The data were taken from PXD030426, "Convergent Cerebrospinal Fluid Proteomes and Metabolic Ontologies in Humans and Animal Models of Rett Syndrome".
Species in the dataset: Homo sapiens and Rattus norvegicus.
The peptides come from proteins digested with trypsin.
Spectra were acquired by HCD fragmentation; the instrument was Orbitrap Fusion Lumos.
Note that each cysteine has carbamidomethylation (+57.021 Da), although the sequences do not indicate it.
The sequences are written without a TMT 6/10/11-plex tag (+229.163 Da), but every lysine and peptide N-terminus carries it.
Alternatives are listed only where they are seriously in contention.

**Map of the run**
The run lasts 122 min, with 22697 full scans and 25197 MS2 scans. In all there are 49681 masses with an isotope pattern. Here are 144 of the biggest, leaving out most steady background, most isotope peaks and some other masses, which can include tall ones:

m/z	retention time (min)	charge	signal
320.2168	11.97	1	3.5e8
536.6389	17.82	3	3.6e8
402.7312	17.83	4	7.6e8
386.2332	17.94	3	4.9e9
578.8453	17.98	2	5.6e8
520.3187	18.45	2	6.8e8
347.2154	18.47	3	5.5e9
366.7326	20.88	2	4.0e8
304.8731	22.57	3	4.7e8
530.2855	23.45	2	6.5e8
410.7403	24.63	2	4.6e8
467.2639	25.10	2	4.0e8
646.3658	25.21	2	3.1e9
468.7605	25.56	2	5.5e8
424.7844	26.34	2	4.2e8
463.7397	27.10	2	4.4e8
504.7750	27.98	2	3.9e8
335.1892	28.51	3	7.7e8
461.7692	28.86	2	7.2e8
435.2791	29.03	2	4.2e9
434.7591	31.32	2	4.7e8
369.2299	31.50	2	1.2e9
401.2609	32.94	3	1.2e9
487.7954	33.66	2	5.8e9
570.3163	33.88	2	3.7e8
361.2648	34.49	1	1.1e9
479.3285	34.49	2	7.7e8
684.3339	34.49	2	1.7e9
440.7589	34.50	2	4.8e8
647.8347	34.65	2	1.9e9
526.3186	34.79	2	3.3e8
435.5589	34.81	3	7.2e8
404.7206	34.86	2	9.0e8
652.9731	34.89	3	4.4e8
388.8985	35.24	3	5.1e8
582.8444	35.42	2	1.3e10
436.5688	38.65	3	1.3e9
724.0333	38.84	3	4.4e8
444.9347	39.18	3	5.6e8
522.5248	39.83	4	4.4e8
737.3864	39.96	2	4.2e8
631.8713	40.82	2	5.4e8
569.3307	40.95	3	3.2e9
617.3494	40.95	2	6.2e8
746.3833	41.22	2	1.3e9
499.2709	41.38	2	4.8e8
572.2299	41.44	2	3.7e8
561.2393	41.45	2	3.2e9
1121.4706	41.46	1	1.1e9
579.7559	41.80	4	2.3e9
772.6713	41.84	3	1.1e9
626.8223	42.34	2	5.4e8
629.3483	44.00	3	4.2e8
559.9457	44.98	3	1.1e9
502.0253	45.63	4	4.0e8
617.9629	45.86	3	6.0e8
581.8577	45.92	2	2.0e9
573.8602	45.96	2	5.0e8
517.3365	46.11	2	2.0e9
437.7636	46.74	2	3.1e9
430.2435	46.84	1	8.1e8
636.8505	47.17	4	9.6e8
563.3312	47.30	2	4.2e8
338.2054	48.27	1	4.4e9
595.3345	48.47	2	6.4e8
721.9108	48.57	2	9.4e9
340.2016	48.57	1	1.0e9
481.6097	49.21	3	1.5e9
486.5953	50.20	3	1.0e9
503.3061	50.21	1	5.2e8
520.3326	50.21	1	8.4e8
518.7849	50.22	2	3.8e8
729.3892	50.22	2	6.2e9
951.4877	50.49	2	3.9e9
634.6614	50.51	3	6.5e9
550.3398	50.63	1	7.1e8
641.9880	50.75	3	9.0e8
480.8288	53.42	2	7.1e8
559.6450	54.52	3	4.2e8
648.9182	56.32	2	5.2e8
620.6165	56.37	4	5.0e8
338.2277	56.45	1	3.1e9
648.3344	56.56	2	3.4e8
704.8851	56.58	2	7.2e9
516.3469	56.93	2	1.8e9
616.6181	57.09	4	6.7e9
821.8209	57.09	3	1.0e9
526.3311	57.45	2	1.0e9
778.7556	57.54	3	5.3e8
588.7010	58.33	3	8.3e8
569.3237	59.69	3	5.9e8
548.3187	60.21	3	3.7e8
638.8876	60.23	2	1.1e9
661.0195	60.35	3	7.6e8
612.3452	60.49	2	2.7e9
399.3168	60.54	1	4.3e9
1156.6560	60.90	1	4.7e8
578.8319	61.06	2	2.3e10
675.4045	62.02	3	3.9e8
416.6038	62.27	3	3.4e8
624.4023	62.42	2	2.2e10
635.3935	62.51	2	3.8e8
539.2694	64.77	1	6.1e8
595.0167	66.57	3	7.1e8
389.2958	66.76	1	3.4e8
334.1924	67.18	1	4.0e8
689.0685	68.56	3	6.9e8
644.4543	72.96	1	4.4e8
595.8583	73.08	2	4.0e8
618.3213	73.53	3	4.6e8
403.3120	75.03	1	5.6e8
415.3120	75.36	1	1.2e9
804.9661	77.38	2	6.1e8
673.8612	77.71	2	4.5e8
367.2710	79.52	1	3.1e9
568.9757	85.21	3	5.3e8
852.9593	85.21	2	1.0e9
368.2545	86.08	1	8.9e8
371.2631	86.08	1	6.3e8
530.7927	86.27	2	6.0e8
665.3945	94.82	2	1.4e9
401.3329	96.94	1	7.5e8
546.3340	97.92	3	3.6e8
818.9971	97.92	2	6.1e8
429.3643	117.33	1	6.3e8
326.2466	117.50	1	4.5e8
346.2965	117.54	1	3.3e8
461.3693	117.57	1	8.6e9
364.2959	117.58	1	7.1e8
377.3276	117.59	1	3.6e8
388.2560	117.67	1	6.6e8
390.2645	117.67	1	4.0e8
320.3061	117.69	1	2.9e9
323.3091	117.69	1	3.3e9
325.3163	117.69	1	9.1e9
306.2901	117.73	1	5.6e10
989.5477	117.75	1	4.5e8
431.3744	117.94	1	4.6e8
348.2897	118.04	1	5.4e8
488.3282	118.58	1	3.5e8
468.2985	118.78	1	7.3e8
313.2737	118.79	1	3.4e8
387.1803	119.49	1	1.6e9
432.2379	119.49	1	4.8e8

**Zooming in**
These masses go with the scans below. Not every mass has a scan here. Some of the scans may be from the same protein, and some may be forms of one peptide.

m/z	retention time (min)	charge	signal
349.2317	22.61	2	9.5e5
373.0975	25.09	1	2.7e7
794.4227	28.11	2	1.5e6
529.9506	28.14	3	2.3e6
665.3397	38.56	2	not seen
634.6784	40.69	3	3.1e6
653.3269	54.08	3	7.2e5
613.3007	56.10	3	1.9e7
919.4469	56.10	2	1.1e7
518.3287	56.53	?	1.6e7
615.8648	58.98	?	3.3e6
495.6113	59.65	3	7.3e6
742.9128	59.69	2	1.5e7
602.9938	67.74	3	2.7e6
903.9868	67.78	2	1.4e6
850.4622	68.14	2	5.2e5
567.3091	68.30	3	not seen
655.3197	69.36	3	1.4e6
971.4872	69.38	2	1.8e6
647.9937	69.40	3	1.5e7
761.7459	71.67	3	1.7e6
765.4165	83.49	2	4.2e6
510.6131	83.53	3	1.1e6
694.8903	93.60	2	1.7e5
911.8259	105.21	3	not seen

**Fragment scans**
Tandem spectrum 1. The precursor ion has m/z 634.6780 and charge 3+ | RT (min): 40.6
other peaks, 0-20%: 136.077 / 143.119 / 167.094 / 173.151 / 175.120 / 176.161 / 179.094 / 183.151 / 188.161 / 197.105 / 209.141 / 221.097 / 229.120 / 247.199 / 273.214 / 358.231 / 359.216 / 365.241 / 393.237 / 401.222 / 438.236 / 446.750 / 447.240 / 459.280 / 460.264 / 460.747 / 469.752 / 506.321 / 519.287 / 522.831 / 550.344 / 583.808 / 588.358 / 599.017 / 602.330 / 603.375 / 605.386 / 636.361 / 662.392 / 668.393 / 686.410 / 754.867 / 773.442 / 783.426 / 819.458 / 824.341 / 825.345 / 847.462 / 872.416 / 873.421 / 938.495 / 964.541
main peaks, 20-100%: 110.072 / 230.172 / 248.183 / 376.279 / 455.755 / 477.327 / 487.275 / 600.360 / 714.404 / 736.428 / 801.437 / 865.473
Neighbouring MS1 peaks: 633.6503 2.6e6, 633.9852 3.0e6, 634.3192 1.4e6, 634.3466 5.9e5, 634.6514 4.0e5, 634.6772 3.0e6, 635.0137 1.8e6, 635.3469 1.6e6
Peak labels: 376.279 -> y1 +K | 477.327 -> y2 +T | 605.386 -> y3 +Q | 736.428 -> y4 +M | 865.473 -> y5 +E | 964.541 -> y6 +V | 358.231 -> b1 +Q | 487.275 -> b2 +E | 600.360 -> b3 +I | 714.404 -> b4 +N | 801.437 -> b5 +S | 938.495 -> b6 +H | 469.752 -> b6++ | 519.287 -> b7++ +V | 583.808 -> b8++ +E | 588.358 -> y3-NH3 | 847.462 -> y5-H2O | 783.426 -> b5-H2O | 460.747 -> b6-H2O++ | 459.280 -> a2 | 686.410 -> a4 | 773.442 -> a5 | 229.120 -> int VE | 110.072 -> immonium H | 230.172 -> intact tag
Sequence: QEINSHVEMQTK
Assignment confidence: 99%

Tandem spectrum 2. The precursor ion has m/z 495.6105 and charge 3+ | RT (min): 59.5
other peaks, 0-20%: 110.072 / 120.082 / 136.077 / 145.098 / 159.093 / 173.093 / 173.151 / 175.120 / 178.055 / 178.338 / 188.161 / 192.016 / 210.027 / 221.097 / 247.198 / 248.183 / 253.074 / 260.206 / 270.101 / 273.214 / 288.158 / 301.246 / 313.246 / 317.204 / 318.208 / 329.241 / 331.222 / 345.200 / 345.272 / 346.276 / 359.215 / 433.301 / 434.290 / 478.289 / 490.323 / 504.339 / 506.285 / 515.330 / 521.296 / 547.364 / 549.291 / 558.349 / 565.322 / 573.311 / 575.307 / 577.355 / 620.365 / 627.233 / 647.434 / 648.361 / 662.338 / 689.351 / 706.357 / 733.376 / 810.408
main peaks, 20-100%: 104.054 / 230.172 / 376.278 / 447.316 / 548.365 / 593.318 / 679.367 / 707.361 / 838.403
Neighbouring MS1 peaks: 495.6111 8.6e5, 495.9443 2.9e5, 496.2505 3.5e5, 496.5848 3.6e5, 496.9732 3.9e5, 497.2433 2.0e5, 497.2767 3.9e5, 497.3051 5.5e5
Peak labels: 376.278 -> y1 +K | 447.316 -> y2 +A | 548.365 -> y3 +T | 647.434 -> y4 +V | 359.215 -> b1 +E | 506.285 -> b2 +F | 593.318 -> b3 +S | 707.361 -> b4 +N | 838.403 -> b5 +M | 575.307 -> b3-H2O | 689.351 -> b4-H2O | 331.222 -> a1 | 478.289 -> a2 | 565.322 -> a3 | 679.367 -> a4 | 810.408 -> a5 | 145.098 -> int TA-CO | 173.093 -> int TA | 104.054 -> immonium M | 120.082 -> immonium F | 230.172 -> intact tag
Sequence: EFSNMVTAK
Assignment confidence: 99%

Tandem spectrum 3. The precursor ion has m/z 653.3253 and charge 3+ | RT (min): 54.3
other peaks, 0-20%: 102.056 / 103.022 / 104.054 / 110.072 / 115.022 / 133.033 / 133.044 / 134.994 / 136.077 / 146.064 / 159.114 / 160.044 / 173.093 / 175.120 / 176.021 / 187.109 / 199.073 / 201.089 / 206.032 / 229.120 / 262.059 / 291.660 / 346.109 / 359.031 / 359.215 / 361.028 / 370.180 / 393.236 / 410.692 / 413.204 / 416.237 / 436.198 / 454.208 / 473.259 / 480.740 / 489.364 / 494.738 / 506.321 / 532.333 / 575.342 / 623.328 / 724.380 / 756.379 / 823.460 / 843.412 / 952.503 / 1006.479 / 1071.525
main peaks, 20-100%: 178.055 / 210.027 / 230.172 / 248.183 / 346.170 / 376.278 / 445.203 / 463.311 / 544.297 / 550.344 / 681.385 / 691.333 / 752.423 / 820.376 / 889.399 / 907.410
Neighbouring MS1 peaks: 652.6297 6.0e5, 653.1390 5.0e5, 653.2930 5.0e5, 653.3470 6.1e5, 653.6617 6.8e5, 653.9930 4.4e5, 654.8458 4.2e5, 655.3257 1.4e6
Peak labels: 376.278 -> y1 +K | 463.311 -> y2 +S | 550.344 -> y3 +S | 681.385 -> y4 +M | 752.423 -> y5 +A | 823.460 -> y6 +A | 952.503 -> y7 +E | 359.215 -> b1 +E | 416.237 -> b2 +G | 544.297 -> b3 +Q | 691.333 -> b4 +M[+15.9949] | 820.376 -> b5 +E | 907.410 -> b6 +S | 1006.479 -> b7 +V | 532.333 -> y3-H2O | 756.379 -> b5-CH4SO | 843.412 -> b6-CH4SO | 889.399 -> b6-H2O | 1071.525 -> b8-CH4SO | 159.114 -> int SV-CO | 173.093 -> int EA-CO | 187.109 -> int SV | 201.089 -> int EA | 229.120 -> int VE | 102.056 -> immonium E | 104.054 -> immonium M | 230.172 -> intact tag
Sequence: EGQM[+15.9949]ESVEAAMSSK
Assignment confidence: 99%

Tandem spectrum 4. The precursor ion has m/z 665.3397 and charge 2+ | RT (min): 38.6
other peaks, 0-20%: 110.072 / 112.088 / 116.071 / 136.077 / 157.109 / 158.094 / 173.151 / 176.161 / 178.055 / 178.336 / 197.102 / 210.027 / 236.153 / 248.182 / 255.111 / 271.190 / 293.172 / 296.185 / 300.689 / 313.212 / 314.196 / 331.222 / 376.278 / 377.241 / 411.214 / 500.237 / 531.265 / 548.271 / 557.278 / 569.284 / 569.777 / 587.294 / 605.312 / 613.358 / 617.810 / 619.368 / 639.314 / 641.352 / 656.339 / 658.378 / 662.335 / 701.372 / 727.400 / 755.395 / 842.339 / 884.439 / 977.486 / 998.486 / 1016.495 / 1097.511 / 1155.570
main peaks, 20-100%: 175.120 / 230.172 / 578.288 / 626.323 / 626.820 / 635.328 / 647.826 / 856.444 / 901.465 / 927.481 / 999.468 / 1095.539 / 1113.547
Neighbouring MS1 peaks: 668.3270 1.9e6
Peak labels: 175.120 -> y1 +R | 331.222 -> y2 +R | 377.241 -> b1 +F | 641.352 -> b3 +LE[+21.9819] | 755.395 -> b4 +N | 884.439 -> b5 +E | 999.468 -> b6 +D | 1155.570 -> b7 +R | 578.288 -> b7++ | 157.109 -> y1-H2O | 158.094 -> y1-NH3 | 313.212 -> y2-H2O | 314.196 -> y2-NH3 | 557.278 -> y4-H2O | 569.284 -> b7-H2O++ | 569.777 -> b7-NH3++ | 613.358 -> a3 | 727.400 -> a4 | 856.444 -> a5 | 656.339 -> precursor-H2O++ | 112.088 -> immonium R-NH3 | 230.172 -> intact tag
Sequence: FLENEDRR, carrying a sodium ion in place of a proton (+21.982 Da) at an undetermined site
Assignment confidence: 90%

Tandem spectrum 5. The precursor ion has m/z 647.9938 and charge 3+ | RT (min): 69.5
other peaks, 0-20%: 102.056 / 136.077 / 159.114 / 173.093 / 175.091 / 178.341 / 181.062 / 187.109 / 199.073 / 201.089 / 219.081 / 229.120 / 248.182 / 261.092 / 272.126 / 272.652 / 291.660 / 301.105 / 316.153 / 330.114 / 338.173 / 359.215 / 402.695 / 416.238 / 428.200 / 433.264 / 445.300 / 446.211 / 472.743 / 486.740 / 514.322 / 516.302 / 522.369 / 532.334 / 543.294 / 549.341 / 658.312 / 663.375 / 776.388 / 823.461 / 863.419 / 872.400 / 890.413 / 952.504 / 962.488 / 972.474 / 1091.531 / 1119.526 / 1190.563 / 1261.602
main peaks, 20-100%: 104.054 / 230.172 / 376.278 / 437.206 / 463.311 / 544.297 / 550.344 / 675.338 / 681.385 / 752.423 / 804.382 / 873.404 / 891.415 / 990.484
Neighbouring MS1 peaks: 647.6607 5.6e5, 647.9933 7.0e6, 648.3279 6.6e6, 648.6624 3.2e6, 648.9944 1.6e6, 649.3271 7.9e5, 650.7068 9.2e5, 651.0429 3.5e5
Compared with scan 3, this peptide measures about 15.99 Da lighter. Shared peaks include scan 3's b3, y1, y2, y3, y4, y5, y6 and y7. Shifted by that mass: that scan's b4 to 675.338, b5 to 804.382, b6 to 891.415, b7 to 990.484.
Peak labels: 376.278 -> y1 +K | 463.311 -> y2 +S | 550.344 -> y3 +S | 681.385 -> y4 +M | 752.423 -> y5 +A | 823.461 -> y6 +A | 952.504 -> y7 +E | 359.215 -> b1 +E | 416.238 -> b2 +G | 544.297 -> b3 +Q | 675.338 -> b4 +M | 804.382 -> b5 +E | 891.415 -> b6 +S | 990.484 -> b7 +V | 1119.526 -> b8 +E | 1190.563 -> b9 +A | 1261.602 -> b10 +A | 445.300 -> y2-H2O | 532.334 -> y3-H2O | 663.375 -> y4-H2O | 658.312 -> b4-NH3 | 873.404 -> b6-H2O | 972.474 -> b7-H2O | 516.302 -> a3 | 776.388 -> a5 | 863.419 -> a6 | 962.488 -> a7 | 1091.531 -> a8 | 159.114 -> int SV-CO | 173.093 -> int EA-CO | 187.109 -> int SV | 201.089 -> int EA | 219.081 -> int MS | 229.120 -> int VE | 261.092 -> int ME | 272.126 -> int EAA | 316.153 -> int ESV | 102.056 -> immonium E | 104.054 -> immonium M | 230.172 -> intact tag
Sequence: EGQMESVEAAMSSK
Assignment confidence: 99%

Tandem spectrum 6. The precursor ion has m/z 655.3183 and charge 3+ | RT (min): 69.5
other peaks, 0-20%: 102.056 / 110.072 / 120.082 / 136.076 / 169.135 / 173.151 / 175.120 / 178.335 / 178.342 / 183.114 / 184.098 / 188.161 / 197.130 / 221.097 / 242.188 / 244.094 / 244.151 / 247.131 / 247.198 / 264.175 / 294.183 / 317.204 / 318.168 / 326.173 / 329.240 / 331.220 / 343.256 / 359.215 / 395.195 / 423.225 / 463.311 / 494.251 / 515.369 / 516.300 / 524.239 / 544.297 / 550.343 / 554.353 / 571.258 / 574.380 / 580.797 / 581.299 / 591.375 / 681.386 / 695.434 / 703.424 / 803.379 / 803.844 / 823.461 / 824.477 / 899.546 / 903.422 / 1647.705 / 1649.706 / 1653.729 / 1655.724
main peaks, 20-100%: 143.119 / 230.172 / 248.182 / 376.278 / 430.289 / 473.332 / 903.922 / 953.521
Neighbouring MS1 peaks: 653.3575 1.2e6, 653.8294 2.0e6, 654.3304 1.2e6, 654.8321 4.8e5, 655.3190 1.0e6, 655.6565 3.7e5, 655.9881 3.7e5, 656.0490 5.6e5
Peak labels: 376.278 -> y1 +K | 463.311 -> y2 +S | 550.343 -> y3 +S | 681.386 -> y4 +M | 823.461 -> y6 +AA | 580.797 -> y9++ +SVE[+21.9819] | 803.379 -> y13++ | 359.215 -> b1 +E | 544.297 -> b3 +GQ | 331.220 -> a1 | 516.300 -> a3 | 102.056 -> immonium E | 230.172 -> intact tag | 581.299 -> y9++ isotope
Sequence: EGQMESVEAAMSSK + a sodium ion in place of a proton (+21.982 Da) (site open)
Assignment confidence: 40%

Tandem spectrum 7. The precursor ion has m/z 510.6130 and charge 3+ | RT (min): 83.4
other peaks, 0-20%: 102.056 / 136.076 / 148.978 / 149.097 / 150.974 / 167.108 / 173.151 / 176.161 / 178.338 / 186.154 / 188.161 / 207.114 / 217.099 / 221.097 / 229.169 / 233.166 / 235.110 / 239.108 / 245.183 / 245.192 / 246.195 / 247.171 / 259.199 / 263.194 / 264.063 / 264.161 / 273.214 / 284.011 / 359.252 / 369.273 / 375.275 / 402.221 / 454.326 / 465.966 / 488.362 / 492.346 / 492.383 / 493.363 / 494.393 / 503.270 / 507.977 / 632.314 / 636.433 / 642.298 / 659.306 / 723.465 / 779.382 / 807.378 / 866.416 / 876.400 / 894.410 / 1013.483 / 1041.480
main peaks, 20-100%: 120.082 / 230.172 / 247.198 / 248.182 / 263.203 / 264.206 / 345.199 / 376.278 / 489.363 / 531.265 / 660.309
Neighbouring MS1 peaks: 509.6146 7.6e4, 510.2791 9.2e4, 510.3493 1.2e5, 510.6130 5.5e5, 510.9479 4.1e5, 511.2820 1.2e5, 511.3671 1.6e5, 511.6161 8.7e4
Peak labels: 376.278 -> y1 +K | 489.363 -> y2 +L | 245.183 -> y2++ | 636.433 -> y3 +F | 723.465 -> y4 +S | 345.199 -> b1 +N[+0.9840] | 402.221 -> b2 +G | 531.265 -> b3 +E | 660.309 -> b4 +E | 807.378 -> b5 +F | 894.410 -> b6 +S | 1041.480 -> b7 +F | 359.252 -> y1-NH3 | 642.298 -> b4-H2O | 876.400 -> b6-H2O | 503.270 -> a3 | 632.314 -> a4 | 779.382 -> a5 | 866.416 -> a6 | 1013.483 -> a7 | 207.114 -> int FS-CO | 217.099 -> int FS-H2O | 235.110 -> int FS | 102.056 -> immonium E | 120.082 -> immonium F | 230.172 -> intact tag
Sequence: N[+0.9840]GEEFSFLK
Assignment confidence: 99%

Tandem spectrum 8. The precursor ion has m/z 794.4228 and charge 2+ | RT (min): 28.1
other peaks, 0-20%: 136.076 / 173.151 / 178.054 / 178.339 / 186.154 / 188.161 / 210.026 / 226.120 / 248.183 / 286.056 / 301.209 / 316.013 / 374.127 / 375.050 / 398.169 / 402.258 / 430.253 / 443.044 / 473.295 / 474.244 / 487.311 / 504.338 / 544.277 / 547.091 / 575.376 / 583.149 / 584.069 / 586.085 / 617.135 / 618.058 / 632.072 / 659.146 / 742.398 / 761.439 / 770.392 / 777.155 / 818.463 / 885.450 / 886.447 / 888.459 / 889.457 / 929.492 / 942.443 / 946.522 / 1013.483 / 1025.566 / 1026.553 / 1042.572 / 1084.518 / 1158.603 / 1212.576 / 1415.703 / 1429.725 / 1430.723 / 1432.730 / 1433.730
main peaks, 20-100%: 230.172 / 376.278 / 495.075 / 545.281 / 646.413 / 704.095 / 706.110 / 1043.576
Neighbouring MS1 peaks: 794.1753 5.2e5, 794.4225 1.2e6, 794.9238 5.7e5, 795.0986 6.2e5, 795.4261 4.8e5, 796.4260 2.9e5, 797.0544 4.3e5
Peak labels: 376.278 -> y1 +K | 504.338 -> y2 +Q | 575.376 -> y3 +A | 646.413 -> y4 +A | 761.439 -> y5 +D | 818.463 -> y6 +G | 946.522 -> y7 +Q | 1043.576 -> y8 +P | 1158.603 -> y9 +D | 301.209 -> b1 +A | 430.253 -> b2 +E | 545.281 -> b3 +D | 770.392 -> b5 +PQ | 942.443 -> b7 +GD | 1013.483 -> b8 +A | 1084.518 -> b9 +A | 1212.576 -> b10 +Q | 487.311 -> y2-NH3 | 929.492 -> y7-NH3 | 1025.566 -> y8-H2O | 1026.553 -> y8-NH3 | 402.258 -> a2 | 742.398 -> a5 | 226.120 -> int PQ | 398.169 -> int DPQG | 230.172 -> intact tag
Sequence: AEDPQGDAAQK
Assignment confidence: 99%

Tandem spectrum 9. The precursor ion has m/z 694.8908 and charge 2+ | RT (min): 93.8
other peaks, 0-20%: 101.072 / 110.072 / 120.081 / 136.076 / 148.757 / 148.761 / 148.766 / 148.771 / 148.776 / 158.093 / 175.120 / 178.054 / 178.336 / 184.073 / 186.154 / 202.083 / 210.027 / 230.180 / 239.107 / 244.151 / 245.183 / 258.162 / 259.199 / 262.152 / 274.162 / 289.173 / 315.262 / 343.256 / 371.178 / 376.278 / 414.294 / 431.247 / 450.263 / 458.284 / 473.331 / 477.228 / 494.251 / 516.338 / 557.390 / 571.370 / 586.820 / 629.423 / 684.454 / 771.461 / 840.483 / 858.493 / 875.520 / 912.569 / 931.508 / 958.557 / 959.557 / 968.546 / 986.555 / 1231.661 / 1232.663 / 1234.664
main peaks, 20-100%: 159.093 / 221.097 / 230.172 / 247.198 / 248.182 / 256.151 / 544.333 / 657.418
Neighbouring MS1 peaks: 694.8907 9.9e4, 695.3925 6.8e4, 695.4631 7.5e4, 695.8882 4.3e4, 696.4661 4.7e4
Peak labels: 175.120 -> y1 +R | 477.228 -> y4 +NMG | 931.508 -> y8 | 343.256 -> b1 +L | 458.284 -> b2 +D | 571.370 -> b3 +I | 684.454 -> b4 +L | 912.569 -> b6 +VE | 158.093 -> y1-NH3 | 315.262 -> a1 | 230.172 -> intact tag
Sequence: LDILVENMGR
Assignment confidence: 45%
Other possibilities: LDLLVENMGR (confidence 45%)
The I/L forms fit the peaks equally well.

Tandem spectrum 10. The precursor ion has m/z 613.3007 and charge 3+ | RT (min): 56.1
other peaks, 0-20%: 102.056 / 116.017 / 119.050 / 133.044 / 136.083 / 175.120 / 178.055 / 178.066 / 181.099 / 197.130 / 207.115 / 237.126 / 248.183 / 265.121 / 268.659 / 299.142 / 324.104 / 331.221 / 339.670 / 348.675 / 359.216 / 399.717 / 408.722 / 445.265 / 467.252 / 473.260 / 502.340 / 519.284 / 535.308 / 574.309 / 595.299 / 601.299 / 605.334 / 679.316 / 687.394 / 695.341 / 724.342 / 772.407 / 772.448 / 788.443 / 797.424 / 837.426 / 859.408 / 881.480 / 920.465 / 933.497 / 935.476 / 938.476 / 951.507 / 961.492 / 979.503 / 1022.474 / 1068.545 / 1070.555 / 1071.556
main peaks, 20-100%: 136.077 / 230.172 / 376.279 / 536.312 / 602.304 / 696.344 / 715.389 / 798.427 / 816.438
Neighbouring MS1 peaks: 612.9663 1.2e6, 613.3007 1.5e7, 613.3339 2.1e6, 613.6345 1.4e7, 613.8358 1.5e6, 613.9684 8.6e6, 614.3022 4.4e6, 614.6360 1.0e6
Peak labels: 376.279 -> y1 +K | 536.312 -> y2 +C | 268.659 -> y2++ | 696.344 -> y3 +C | 348.675 -> y3++ | 859.408 -> y4 +Y | 1022.474 -> y5 +Y | 359.216 -> b1 +E | 473.260 -> b2 +N | 602.304 -> b3 +E | 715.389 -> b4 +L | 816.438 -> b5 +T | 979.503 -> b6 +Y | 519.284 -> y2-NH3 | 679.316 -> y3-NH3 | 798.427 -> b5-H2O | 961.492 -> b6-H2O | 331.221 -> a1 | 445.265 -> a2 | 574.309 -> a3 | 687.394 -> a4 | 788.443 -> a5 | 951.507 -> a6 | 237.126 -> int TY-CO | 265.121 -> int TY | 324.104 -> int YC | 102.056 -> immonium E | 133.044 -> immonium C(cam) | 136.077 -> immonium Y | 230.172 -> intact tag
Sequence: ENELTYYCCK
Assignment confidence: 99%

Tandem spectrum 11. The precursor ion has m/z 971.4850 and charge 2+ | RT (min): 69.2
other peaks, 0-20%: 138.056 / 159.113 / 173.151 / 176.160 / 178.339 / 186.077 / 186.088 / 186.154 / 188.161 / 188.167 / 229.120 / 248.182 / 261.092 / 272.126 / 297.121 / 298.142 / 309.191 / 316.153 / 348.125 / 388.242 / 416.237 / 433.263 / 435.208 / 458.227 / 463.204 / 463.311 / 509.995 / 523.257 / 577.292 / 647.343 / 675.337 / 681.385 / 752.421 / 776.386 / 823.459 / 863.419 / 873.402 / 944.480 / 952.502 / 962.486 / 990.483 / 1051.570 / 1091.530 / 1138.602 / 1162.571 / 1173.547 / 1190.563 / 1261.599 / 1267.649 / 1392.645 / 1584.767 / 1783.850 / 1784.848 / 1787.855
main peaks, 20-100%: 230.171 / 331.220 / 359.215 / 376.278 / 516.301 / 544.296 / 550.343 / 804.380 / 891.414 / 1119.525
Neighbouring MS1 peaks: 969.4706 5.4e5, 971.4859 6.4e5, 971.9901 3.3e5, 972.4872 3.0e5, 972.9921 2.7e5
Same neutral mass as scan 5, at another charge and at about the same time. Shared peaks include scan 5's b10, y1, y2, y3, y4, y5, y6 and y7.
Peak labels: 376.278 -> y1 +K | 463.311 -> y2 +S | 550.343 -> y3 +S | 681.385 -> y4 +M | 752.421 -> y5 +A | 823.459 -> y6 +A | 952.502 -> y7 +E | 1051.570 -> y8 +V | 1138.602 -> y9 +S | 1267.649 -> y10 +E | 359.215 -> b1 +E | 416.237 -> b2 +G | 544.296 -> b3 +Q | 675.337 -> b4 +M | 804.380 -> b5 +E | 891.414 -> b6 +S | 990.483 -> b7 +V | 1119.525 -> b8 +E | 1190.563 -> b9 +A | 1261.599 -> b10 +A | 1392.645 -> b11 +M | 873.402 -> b6-H2O | 1173.547 -> b9-NH3 | 331.220 -> a1 | 388.242 -> a2 | 516.301 -> a3 | 647.343 -> a4 | 776.386 -> a5 | 863.419 -> a6 | 1091.530 -> a8 | 1162.571 -> a9 | 962.486 -> precursor-H2O++ | 186.088 -> int GQ | 229.120 -> int VE | 261.092 -> int ME | 272.126 -> int EAA | 298.142 -> int ESV-H2O | 316.153 -> int ESV | 348.125 -> int MES | 230.171 -> intact tag
Sequence: EGQMESVEAAMSSK
Assignment confidence: 99%

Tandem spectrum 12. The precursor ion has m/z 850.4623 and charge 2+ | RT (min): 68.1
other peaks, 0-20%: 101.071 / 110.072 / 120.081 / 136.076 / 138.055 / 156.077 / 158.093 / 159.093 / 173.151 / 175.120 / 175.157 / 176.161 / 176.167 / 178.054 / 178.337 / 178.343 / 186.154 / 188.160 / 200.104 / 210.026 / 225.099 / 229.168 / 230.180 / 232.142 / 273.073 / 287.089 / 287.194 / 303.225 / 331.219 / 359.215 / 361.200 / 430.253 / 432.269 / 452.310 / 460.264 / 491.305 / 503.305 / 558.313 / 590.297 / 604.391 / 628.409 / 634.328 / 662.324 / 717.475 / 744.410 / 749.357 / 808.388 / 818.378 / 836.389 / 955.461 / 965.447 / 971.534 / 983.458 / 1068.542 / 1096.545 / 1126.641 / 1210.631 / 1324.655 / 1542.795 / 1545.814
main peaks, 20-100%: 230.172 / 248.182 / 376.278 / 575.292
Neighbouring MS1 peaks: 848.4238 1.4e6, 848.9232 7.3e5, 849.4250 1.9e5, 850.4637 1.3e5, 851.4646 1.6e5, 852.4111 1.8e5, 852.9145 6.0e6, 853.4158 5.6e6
Peak labels: 376.278 -> y1 +K | 491.305 -> y2 +D | 604.391 -> y3 +I | 717.475 -> y4 +L | 331.219 -> b1 +T | 460.264 -> b2 +E | 575.292 -> b3 +D | 662.324 -> b4 +S | 749.357 -> b5 +S | 836.389 -> b6 +S | 983.458 -> b7 +F | 1096.545 -> b8 +L | 1324.655 -> b10 +ID | 818.378 -> b6-H2O | 965.447 -> b7-H2O | 303.225 -> a1 | 432.269 -> a2 | 634.328 -> a4 | 808.388 -> a6 | 955.461 -> a7 | 1068.542 -> a8 | 120.081 -> immonium F | 230.172 -> intact tag
Sequence: TEDSSSFLIDK
Assignment confidence: 99%

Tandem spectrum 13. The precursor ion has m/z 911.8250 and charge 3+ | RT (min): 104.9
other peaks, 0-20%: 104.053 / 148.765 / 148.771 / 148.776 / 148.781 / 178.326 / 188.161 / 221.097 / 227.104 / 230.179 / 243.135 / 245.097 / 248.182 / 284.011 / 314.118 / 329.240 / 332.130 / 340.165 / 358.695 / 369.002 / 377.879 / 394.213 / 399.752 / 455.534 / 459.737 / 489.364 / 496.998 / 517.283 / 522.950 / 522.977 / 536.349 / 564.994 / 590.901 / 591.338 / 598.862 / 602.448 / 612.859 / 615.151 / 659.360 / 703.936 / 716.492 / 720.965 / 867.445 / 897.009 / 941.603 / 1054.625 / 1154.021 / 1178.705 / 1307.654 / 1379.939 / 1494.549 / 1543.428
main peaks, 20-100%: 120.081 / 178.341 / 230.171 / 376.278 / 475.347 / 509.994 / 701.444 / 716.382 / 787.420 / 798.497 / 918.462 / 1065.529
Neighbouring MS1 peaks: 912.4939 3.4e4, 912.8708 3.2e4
Peak labels: 376.278 -> y1 +K | 475.347 -> y2 +V | 701.444 -> y4 +PE | 798.497 -> y5 +P | 399.752 -> y5++ | 517.283 -> b3 +GTE | 659.360 -> b5 +AA | 716.382 -> b6 +G | 787.420 -> b7 +A | 918.462 -> b8 +M | 1065.529 -> b9 +F | 1307.654 -> b11 +LE | 1178.705 -> y9-CH4SO | 227.104 -> int PE | 243.135 -> int LE | 245.097 -> int PM[+15.9949] | 314.118 -> int PM[+15.9949]S-H2O | 332.130 -> int PM[+15.9949]S | 104.053 -> immonium M | 120.081 -> immonium F | 230.171 -> intact tag
Sequence: GTEAAGAMFLEAIPM[+15.9949]SIPPEVK
Assignment confidence: 99%

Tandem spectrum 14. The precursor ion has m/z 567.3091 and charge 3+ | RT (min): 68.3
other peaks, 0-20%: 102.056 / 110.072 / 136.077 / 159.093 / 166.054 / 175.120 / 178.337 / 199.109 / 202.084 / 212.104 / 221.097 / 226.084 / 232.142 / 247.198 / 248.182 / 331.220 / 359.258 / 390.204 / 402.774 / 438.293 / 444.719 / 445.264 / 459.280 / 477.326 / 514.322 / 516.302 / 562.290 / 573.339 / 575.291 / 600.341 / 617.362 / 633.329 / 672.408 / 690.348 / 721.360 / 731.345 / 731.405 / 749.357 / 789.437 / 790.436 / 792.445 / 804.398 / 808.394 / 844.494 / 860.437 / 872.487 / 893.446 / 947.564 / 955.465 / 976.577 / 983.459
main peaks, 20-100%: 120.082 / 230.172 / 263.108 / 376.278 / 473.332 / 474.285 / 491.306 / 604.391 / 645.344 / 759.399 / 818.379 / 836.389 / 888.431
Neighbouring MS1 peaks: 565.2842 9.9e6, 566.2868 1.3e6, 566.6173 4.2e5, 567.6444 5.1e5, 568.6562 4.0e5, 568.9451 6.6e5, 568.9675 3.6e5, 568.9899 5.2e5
Same neutral mass as scan 12, in a different charge state and at about the same time. The peaks in common include scan 12's b1, b3, b5, b6, b7, y1, y2 and y3.
Peak labels: 376.278 -> y1 +K | 491.306 -> y2 +D | 604.391 -> y3 +I | 331.220 -> b1 +T | 575.291 -> b3 +ED | 749.357 -> b5 +SS | 836.389 -> b6 +S | 983.459 -> b7 +F | 731.345 -> b5-H2O | 818.379 -> b6-H2O | 721.360 -> a5 | 808.394 -> a6 | 955.465 -> a7 | 102.056 -> immonium E | 120.082 -> immonium F | 230.172 -> intact tag
Sequence: TEDSSSFLIDK
Assignment confidence: 99%

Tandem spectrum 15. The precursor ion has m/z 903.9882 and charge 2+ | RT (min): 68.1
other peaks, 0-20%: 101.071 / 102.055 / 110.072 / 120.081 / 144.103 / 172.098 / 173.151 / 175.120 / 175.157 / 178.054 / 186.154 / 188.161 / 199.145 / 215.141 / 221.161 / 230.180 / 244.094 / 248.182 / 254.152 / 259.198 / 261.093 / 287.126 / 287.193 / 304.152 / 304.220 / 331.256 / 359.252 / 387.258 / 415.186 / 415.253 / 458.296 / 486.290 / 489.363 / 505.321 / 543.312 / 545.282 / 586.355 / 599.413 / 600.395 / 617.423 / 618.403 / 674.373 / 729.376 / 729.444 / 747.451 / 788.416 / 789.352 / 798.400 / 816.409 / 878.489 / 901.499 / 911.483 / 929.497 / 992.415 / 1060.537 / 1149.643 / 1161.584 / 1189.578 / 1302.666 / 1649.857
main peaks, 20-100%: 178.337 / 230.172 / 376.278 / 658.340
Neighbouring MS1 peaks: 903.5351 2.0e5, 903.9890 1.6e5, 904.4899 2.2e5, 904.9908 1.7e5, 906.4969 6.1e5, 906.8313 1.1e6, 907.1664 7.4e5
Peak labels: 376.278 -> y1 +K | 505.321 -> y2 +E | 618.403 -> y3 +L | 747.451 -> y4 +E | 878.489 -> y5 +M | 1149.643 -> y8 +ASL | 287.193 -> b1 +G | 415.253 -> b2 +Q | 486.290 -> b3 +A | 543.312 -> b4 +G | 658.340 -> b5 +D | 729.376 -> b6 +A | 816.409 -> b7 +S | 929.497 -> b8 +L | 1060.537 -> b9 +M | 1189.578 -> b10 +E | 1302.666 -> b11 +L | 359.252 -> y1-NH3 | 600.395 -> y3-H2O | 729.444 -> y4-H2O | 798.400 -> b7-H2O | 911.483 -> b8-H2O | 259.198 -> a1 | 387.258 -> a2 | 458.296 -> a3 | 788.416 -> a7 | 901.499 -> a8 | 1161.584 -> a10 | 244.094 -> int AGD | 261.093 -> int ME | 101.071 -> immonium Q | 102.055 -> immonium E | 230.172 -> intact tag
Sequence: GQAGDASLMELEK
Assignment confidence: 99%

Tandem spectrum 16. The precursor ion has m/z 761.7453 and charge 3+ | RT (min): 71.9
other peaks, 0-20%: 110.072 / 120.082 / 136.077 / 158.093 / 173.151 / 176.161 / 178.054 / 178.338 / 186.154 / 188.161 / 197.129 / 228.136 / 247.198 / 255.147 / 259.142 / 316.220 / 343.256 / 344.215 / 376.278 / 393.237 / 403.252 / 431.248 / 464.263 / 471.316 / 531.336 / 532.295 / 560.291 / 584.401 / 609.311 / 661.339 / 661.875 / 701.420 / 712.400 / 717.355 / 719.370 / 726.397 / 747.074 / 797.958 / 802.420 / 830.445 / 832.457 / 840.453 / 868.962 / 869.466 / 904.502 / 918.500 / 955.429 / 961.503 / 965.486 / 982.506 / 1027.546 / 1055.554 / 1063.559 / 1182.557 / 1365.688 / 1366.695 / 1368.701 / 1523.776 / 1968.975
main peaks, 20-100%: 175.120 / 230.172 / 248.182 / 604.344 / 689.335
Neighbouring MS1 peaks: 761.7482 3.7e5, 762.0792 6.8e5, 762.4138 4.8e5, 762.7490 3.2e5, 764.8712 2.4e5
Peak labels: 175.120 -> y1 +R | 604.344 -> y6 | 719.370 -> y7 +D | 832.457 -> y8 +I | 961.503 -> y9 +E | 797.958 -> y12++ +LYK | 344.215 -> b1 +N | 431.248 -> b2 +S | 560.291 -> b3 +E | 689.335 -> b4 +E | 802.420 -> b5 +L | 965.486 -> b6 +Y | 661.875 -> b7++ +K | 726.397 -> b8++ +E | 840.453 -> b10++ +ID | 868.962 -> b11++ +G | 918.500 -> b12++ +V | 158.093 -> y1-NH3 | 259.142 -> y2-NH3 | 316.220 -> a1 | 403.252 -> a2 | 532.295 -> a3 | 661.339 -> a4 | 228.136 -> int GVA | 136.077 -> immonium Y | 230.172 -> intact tag | 869.466 -> b11++ isotope
Sequence: NSEELYKEIDGVATTR
Assignment confidence: 99%

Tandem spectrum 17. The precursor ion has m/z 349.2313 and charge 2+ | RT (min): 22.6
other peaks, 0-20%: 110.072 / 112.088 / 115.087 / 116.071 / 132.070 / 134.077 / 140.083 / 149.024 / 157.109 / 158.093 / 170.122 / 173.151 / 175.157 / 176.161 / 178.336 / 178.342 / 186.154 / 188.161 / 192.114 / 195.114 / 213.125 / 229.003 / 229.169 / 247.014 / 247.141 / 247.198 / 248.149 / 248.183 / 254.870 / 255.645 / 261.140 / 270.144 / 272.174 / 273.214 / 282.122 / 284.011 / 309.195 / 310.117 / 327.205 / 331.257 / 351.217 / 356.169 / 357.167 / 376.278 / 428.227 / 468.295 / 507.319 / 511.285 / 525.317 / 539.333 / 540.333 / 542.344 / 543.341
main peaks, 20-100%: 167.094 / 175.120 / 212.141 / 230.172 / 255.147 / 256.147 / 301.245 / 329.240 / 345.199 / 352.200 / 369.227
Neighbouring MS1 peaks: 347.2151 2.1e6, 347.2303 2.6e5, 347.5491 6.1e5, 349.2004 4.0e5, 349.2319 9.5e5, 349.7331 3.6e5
Peak labels: no ion series assigned
Sequence: no reliable match

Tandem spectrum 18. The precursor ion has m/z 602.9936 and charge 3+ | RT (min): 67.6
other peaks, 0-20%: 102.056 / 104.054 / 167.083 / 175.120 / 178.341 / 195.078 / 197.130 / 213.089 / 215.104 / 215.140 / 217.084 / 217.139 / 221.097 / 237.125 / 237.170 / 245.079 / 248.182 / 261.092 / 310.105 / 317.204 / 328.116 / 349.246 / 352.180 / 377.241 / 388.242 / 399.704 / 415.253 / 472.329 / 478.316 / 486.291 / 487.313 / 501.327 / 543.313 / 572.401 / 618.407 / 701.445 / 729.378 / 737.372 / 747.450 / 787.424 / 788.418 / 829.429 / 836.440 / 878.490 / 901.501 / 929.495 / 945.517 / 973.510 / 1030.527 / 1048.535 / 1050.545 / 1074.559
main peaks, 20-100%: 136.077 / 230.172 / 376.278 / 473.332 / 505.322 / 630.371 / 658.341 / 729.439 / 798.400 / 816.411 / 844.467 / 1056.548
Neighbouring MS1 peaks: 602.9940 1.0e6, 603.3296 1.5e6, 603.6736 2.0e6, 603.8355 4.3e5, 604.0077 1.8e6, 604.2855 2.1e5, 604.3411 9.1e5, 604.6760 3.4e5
Same neutral mass as scan 15, in a different charge state and at about the same time. The peaks in common include that scan's b6, b7, b8, y1, y2, y3, y4 and y5.
Peak labels: 376.278 -> y1 +K | 505.322 -> y2 +E | 618.407 -> y3 +L | 747.450 -> y4 +E | 878.490 -> y5 +M | 415.253 -> b2 +GQ | 486.291 -> b3 +A | 543.313 -> b4 +G | 658.341 -> b5 +D | 729.378 -> b6 +A | 816.411 -> b7 +S | 929.495 -> b8 +L | 487.313 -> y2-H2O | 729.439 -> y4-H2O | 798.400 -> b7-H2O | 788.418 -> a7 | 901.501 -> a8 | 102.056 -> immonium E | 104.054 -> immonium M | 230.172 -> intact tag
Sequence: GQAGDASLMELEK
Assignment confidence: 99%

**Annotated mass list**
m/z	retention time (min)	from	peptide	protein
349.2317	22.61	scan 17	not assigned	-
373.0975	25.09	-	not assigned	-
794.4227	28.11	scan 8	AEDPQGDAAQK	SERPINA1
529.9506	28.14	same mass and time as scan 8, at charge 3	AEDPQGDAAQK	SERPINA1
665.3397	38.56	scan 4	FLENEDRR and a sodium ion in place of a proton (+21.982 Da), position not fixed by the fragments	SERPINA1
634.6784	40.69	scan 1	QEINSHVEMQTK	SERPINA7
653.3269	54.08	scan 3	EGQM[+15.9949]ESVEAAMSSK	SERPINA7
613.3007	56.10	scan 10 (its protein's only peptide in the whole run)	ENELTYYCCK	CD59 (rests on one peptide)
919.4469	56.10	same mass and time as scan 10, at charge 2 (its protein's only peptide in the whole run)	ENELTYYCCK	CD59 (rests on one peptide)
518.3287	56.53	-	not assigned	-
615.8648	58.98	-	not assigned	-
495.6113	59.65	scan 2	EFSNMVTAK	SERPINI1
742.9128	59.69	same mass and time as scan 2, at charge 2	EFSNMVTAK	SERPINI1
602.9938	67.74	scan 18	GQAGDASLMELEK	ADAM22
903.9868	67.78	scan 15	GQAGDASLMELEK	ADAM22
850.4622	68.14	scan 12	TEDSSSFLIDK	SERPINA7
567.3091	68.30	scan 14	TEDSSSFLIDK	SERPINA7
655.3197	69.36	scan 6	EGQMESVEAAMSSK plus a sodium ion in place of a proton (+21.982 Da), site not determined (only a guess)	SERPINA7, if the peptide is right
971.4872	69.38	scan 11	EGQMESVEAAMSSK	SERPINA7
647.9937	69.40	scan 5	EGQMESVEAAMSSK	SERPINA7
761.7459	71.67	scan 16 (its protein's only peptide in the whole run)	NSEELYKEIDGVATTR	PTPRD (rests on one peptide)
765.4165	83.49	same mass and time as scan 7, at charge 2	N[+0.9840]GEEFSFLK	SERPINI1
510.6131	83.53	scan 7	N[+0.9840]GEEFSFLK	SERPINI1
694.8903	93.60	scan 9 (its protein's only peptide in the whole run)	LDILVENMGR (I or L uncertain)	GLB1L (or a close relative) (rests on one peptide)
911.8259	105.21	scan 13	GTEAAGAMFLEAIPM[+15.9949]SIPPEVK	SERPINA1

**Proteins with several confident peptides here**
- Scans 1, 3, 5, 11, 12 and 14: 3 peptides of Thyroxine-binding globulin (SERPINA7, P05543, Homo sapiens). These scans cover residues 171-182, 219-229 and 274-287 of its 415 residues. Scan 6 may belong here too.
- Scans 2 and 7: 2 peptides of Neuroserpin (SERPINI1, Q99574, Homo sapiens). These scans cover residues 83-100 of its 410 residues.
- Scans 4, 8 and 13: 3 peptides of Alpha-1-antitrypsin (SERPINA1, P01009, Homo sapiens). These scans cover residues 24-34, 299-306 and 368-389 of its 418 residues.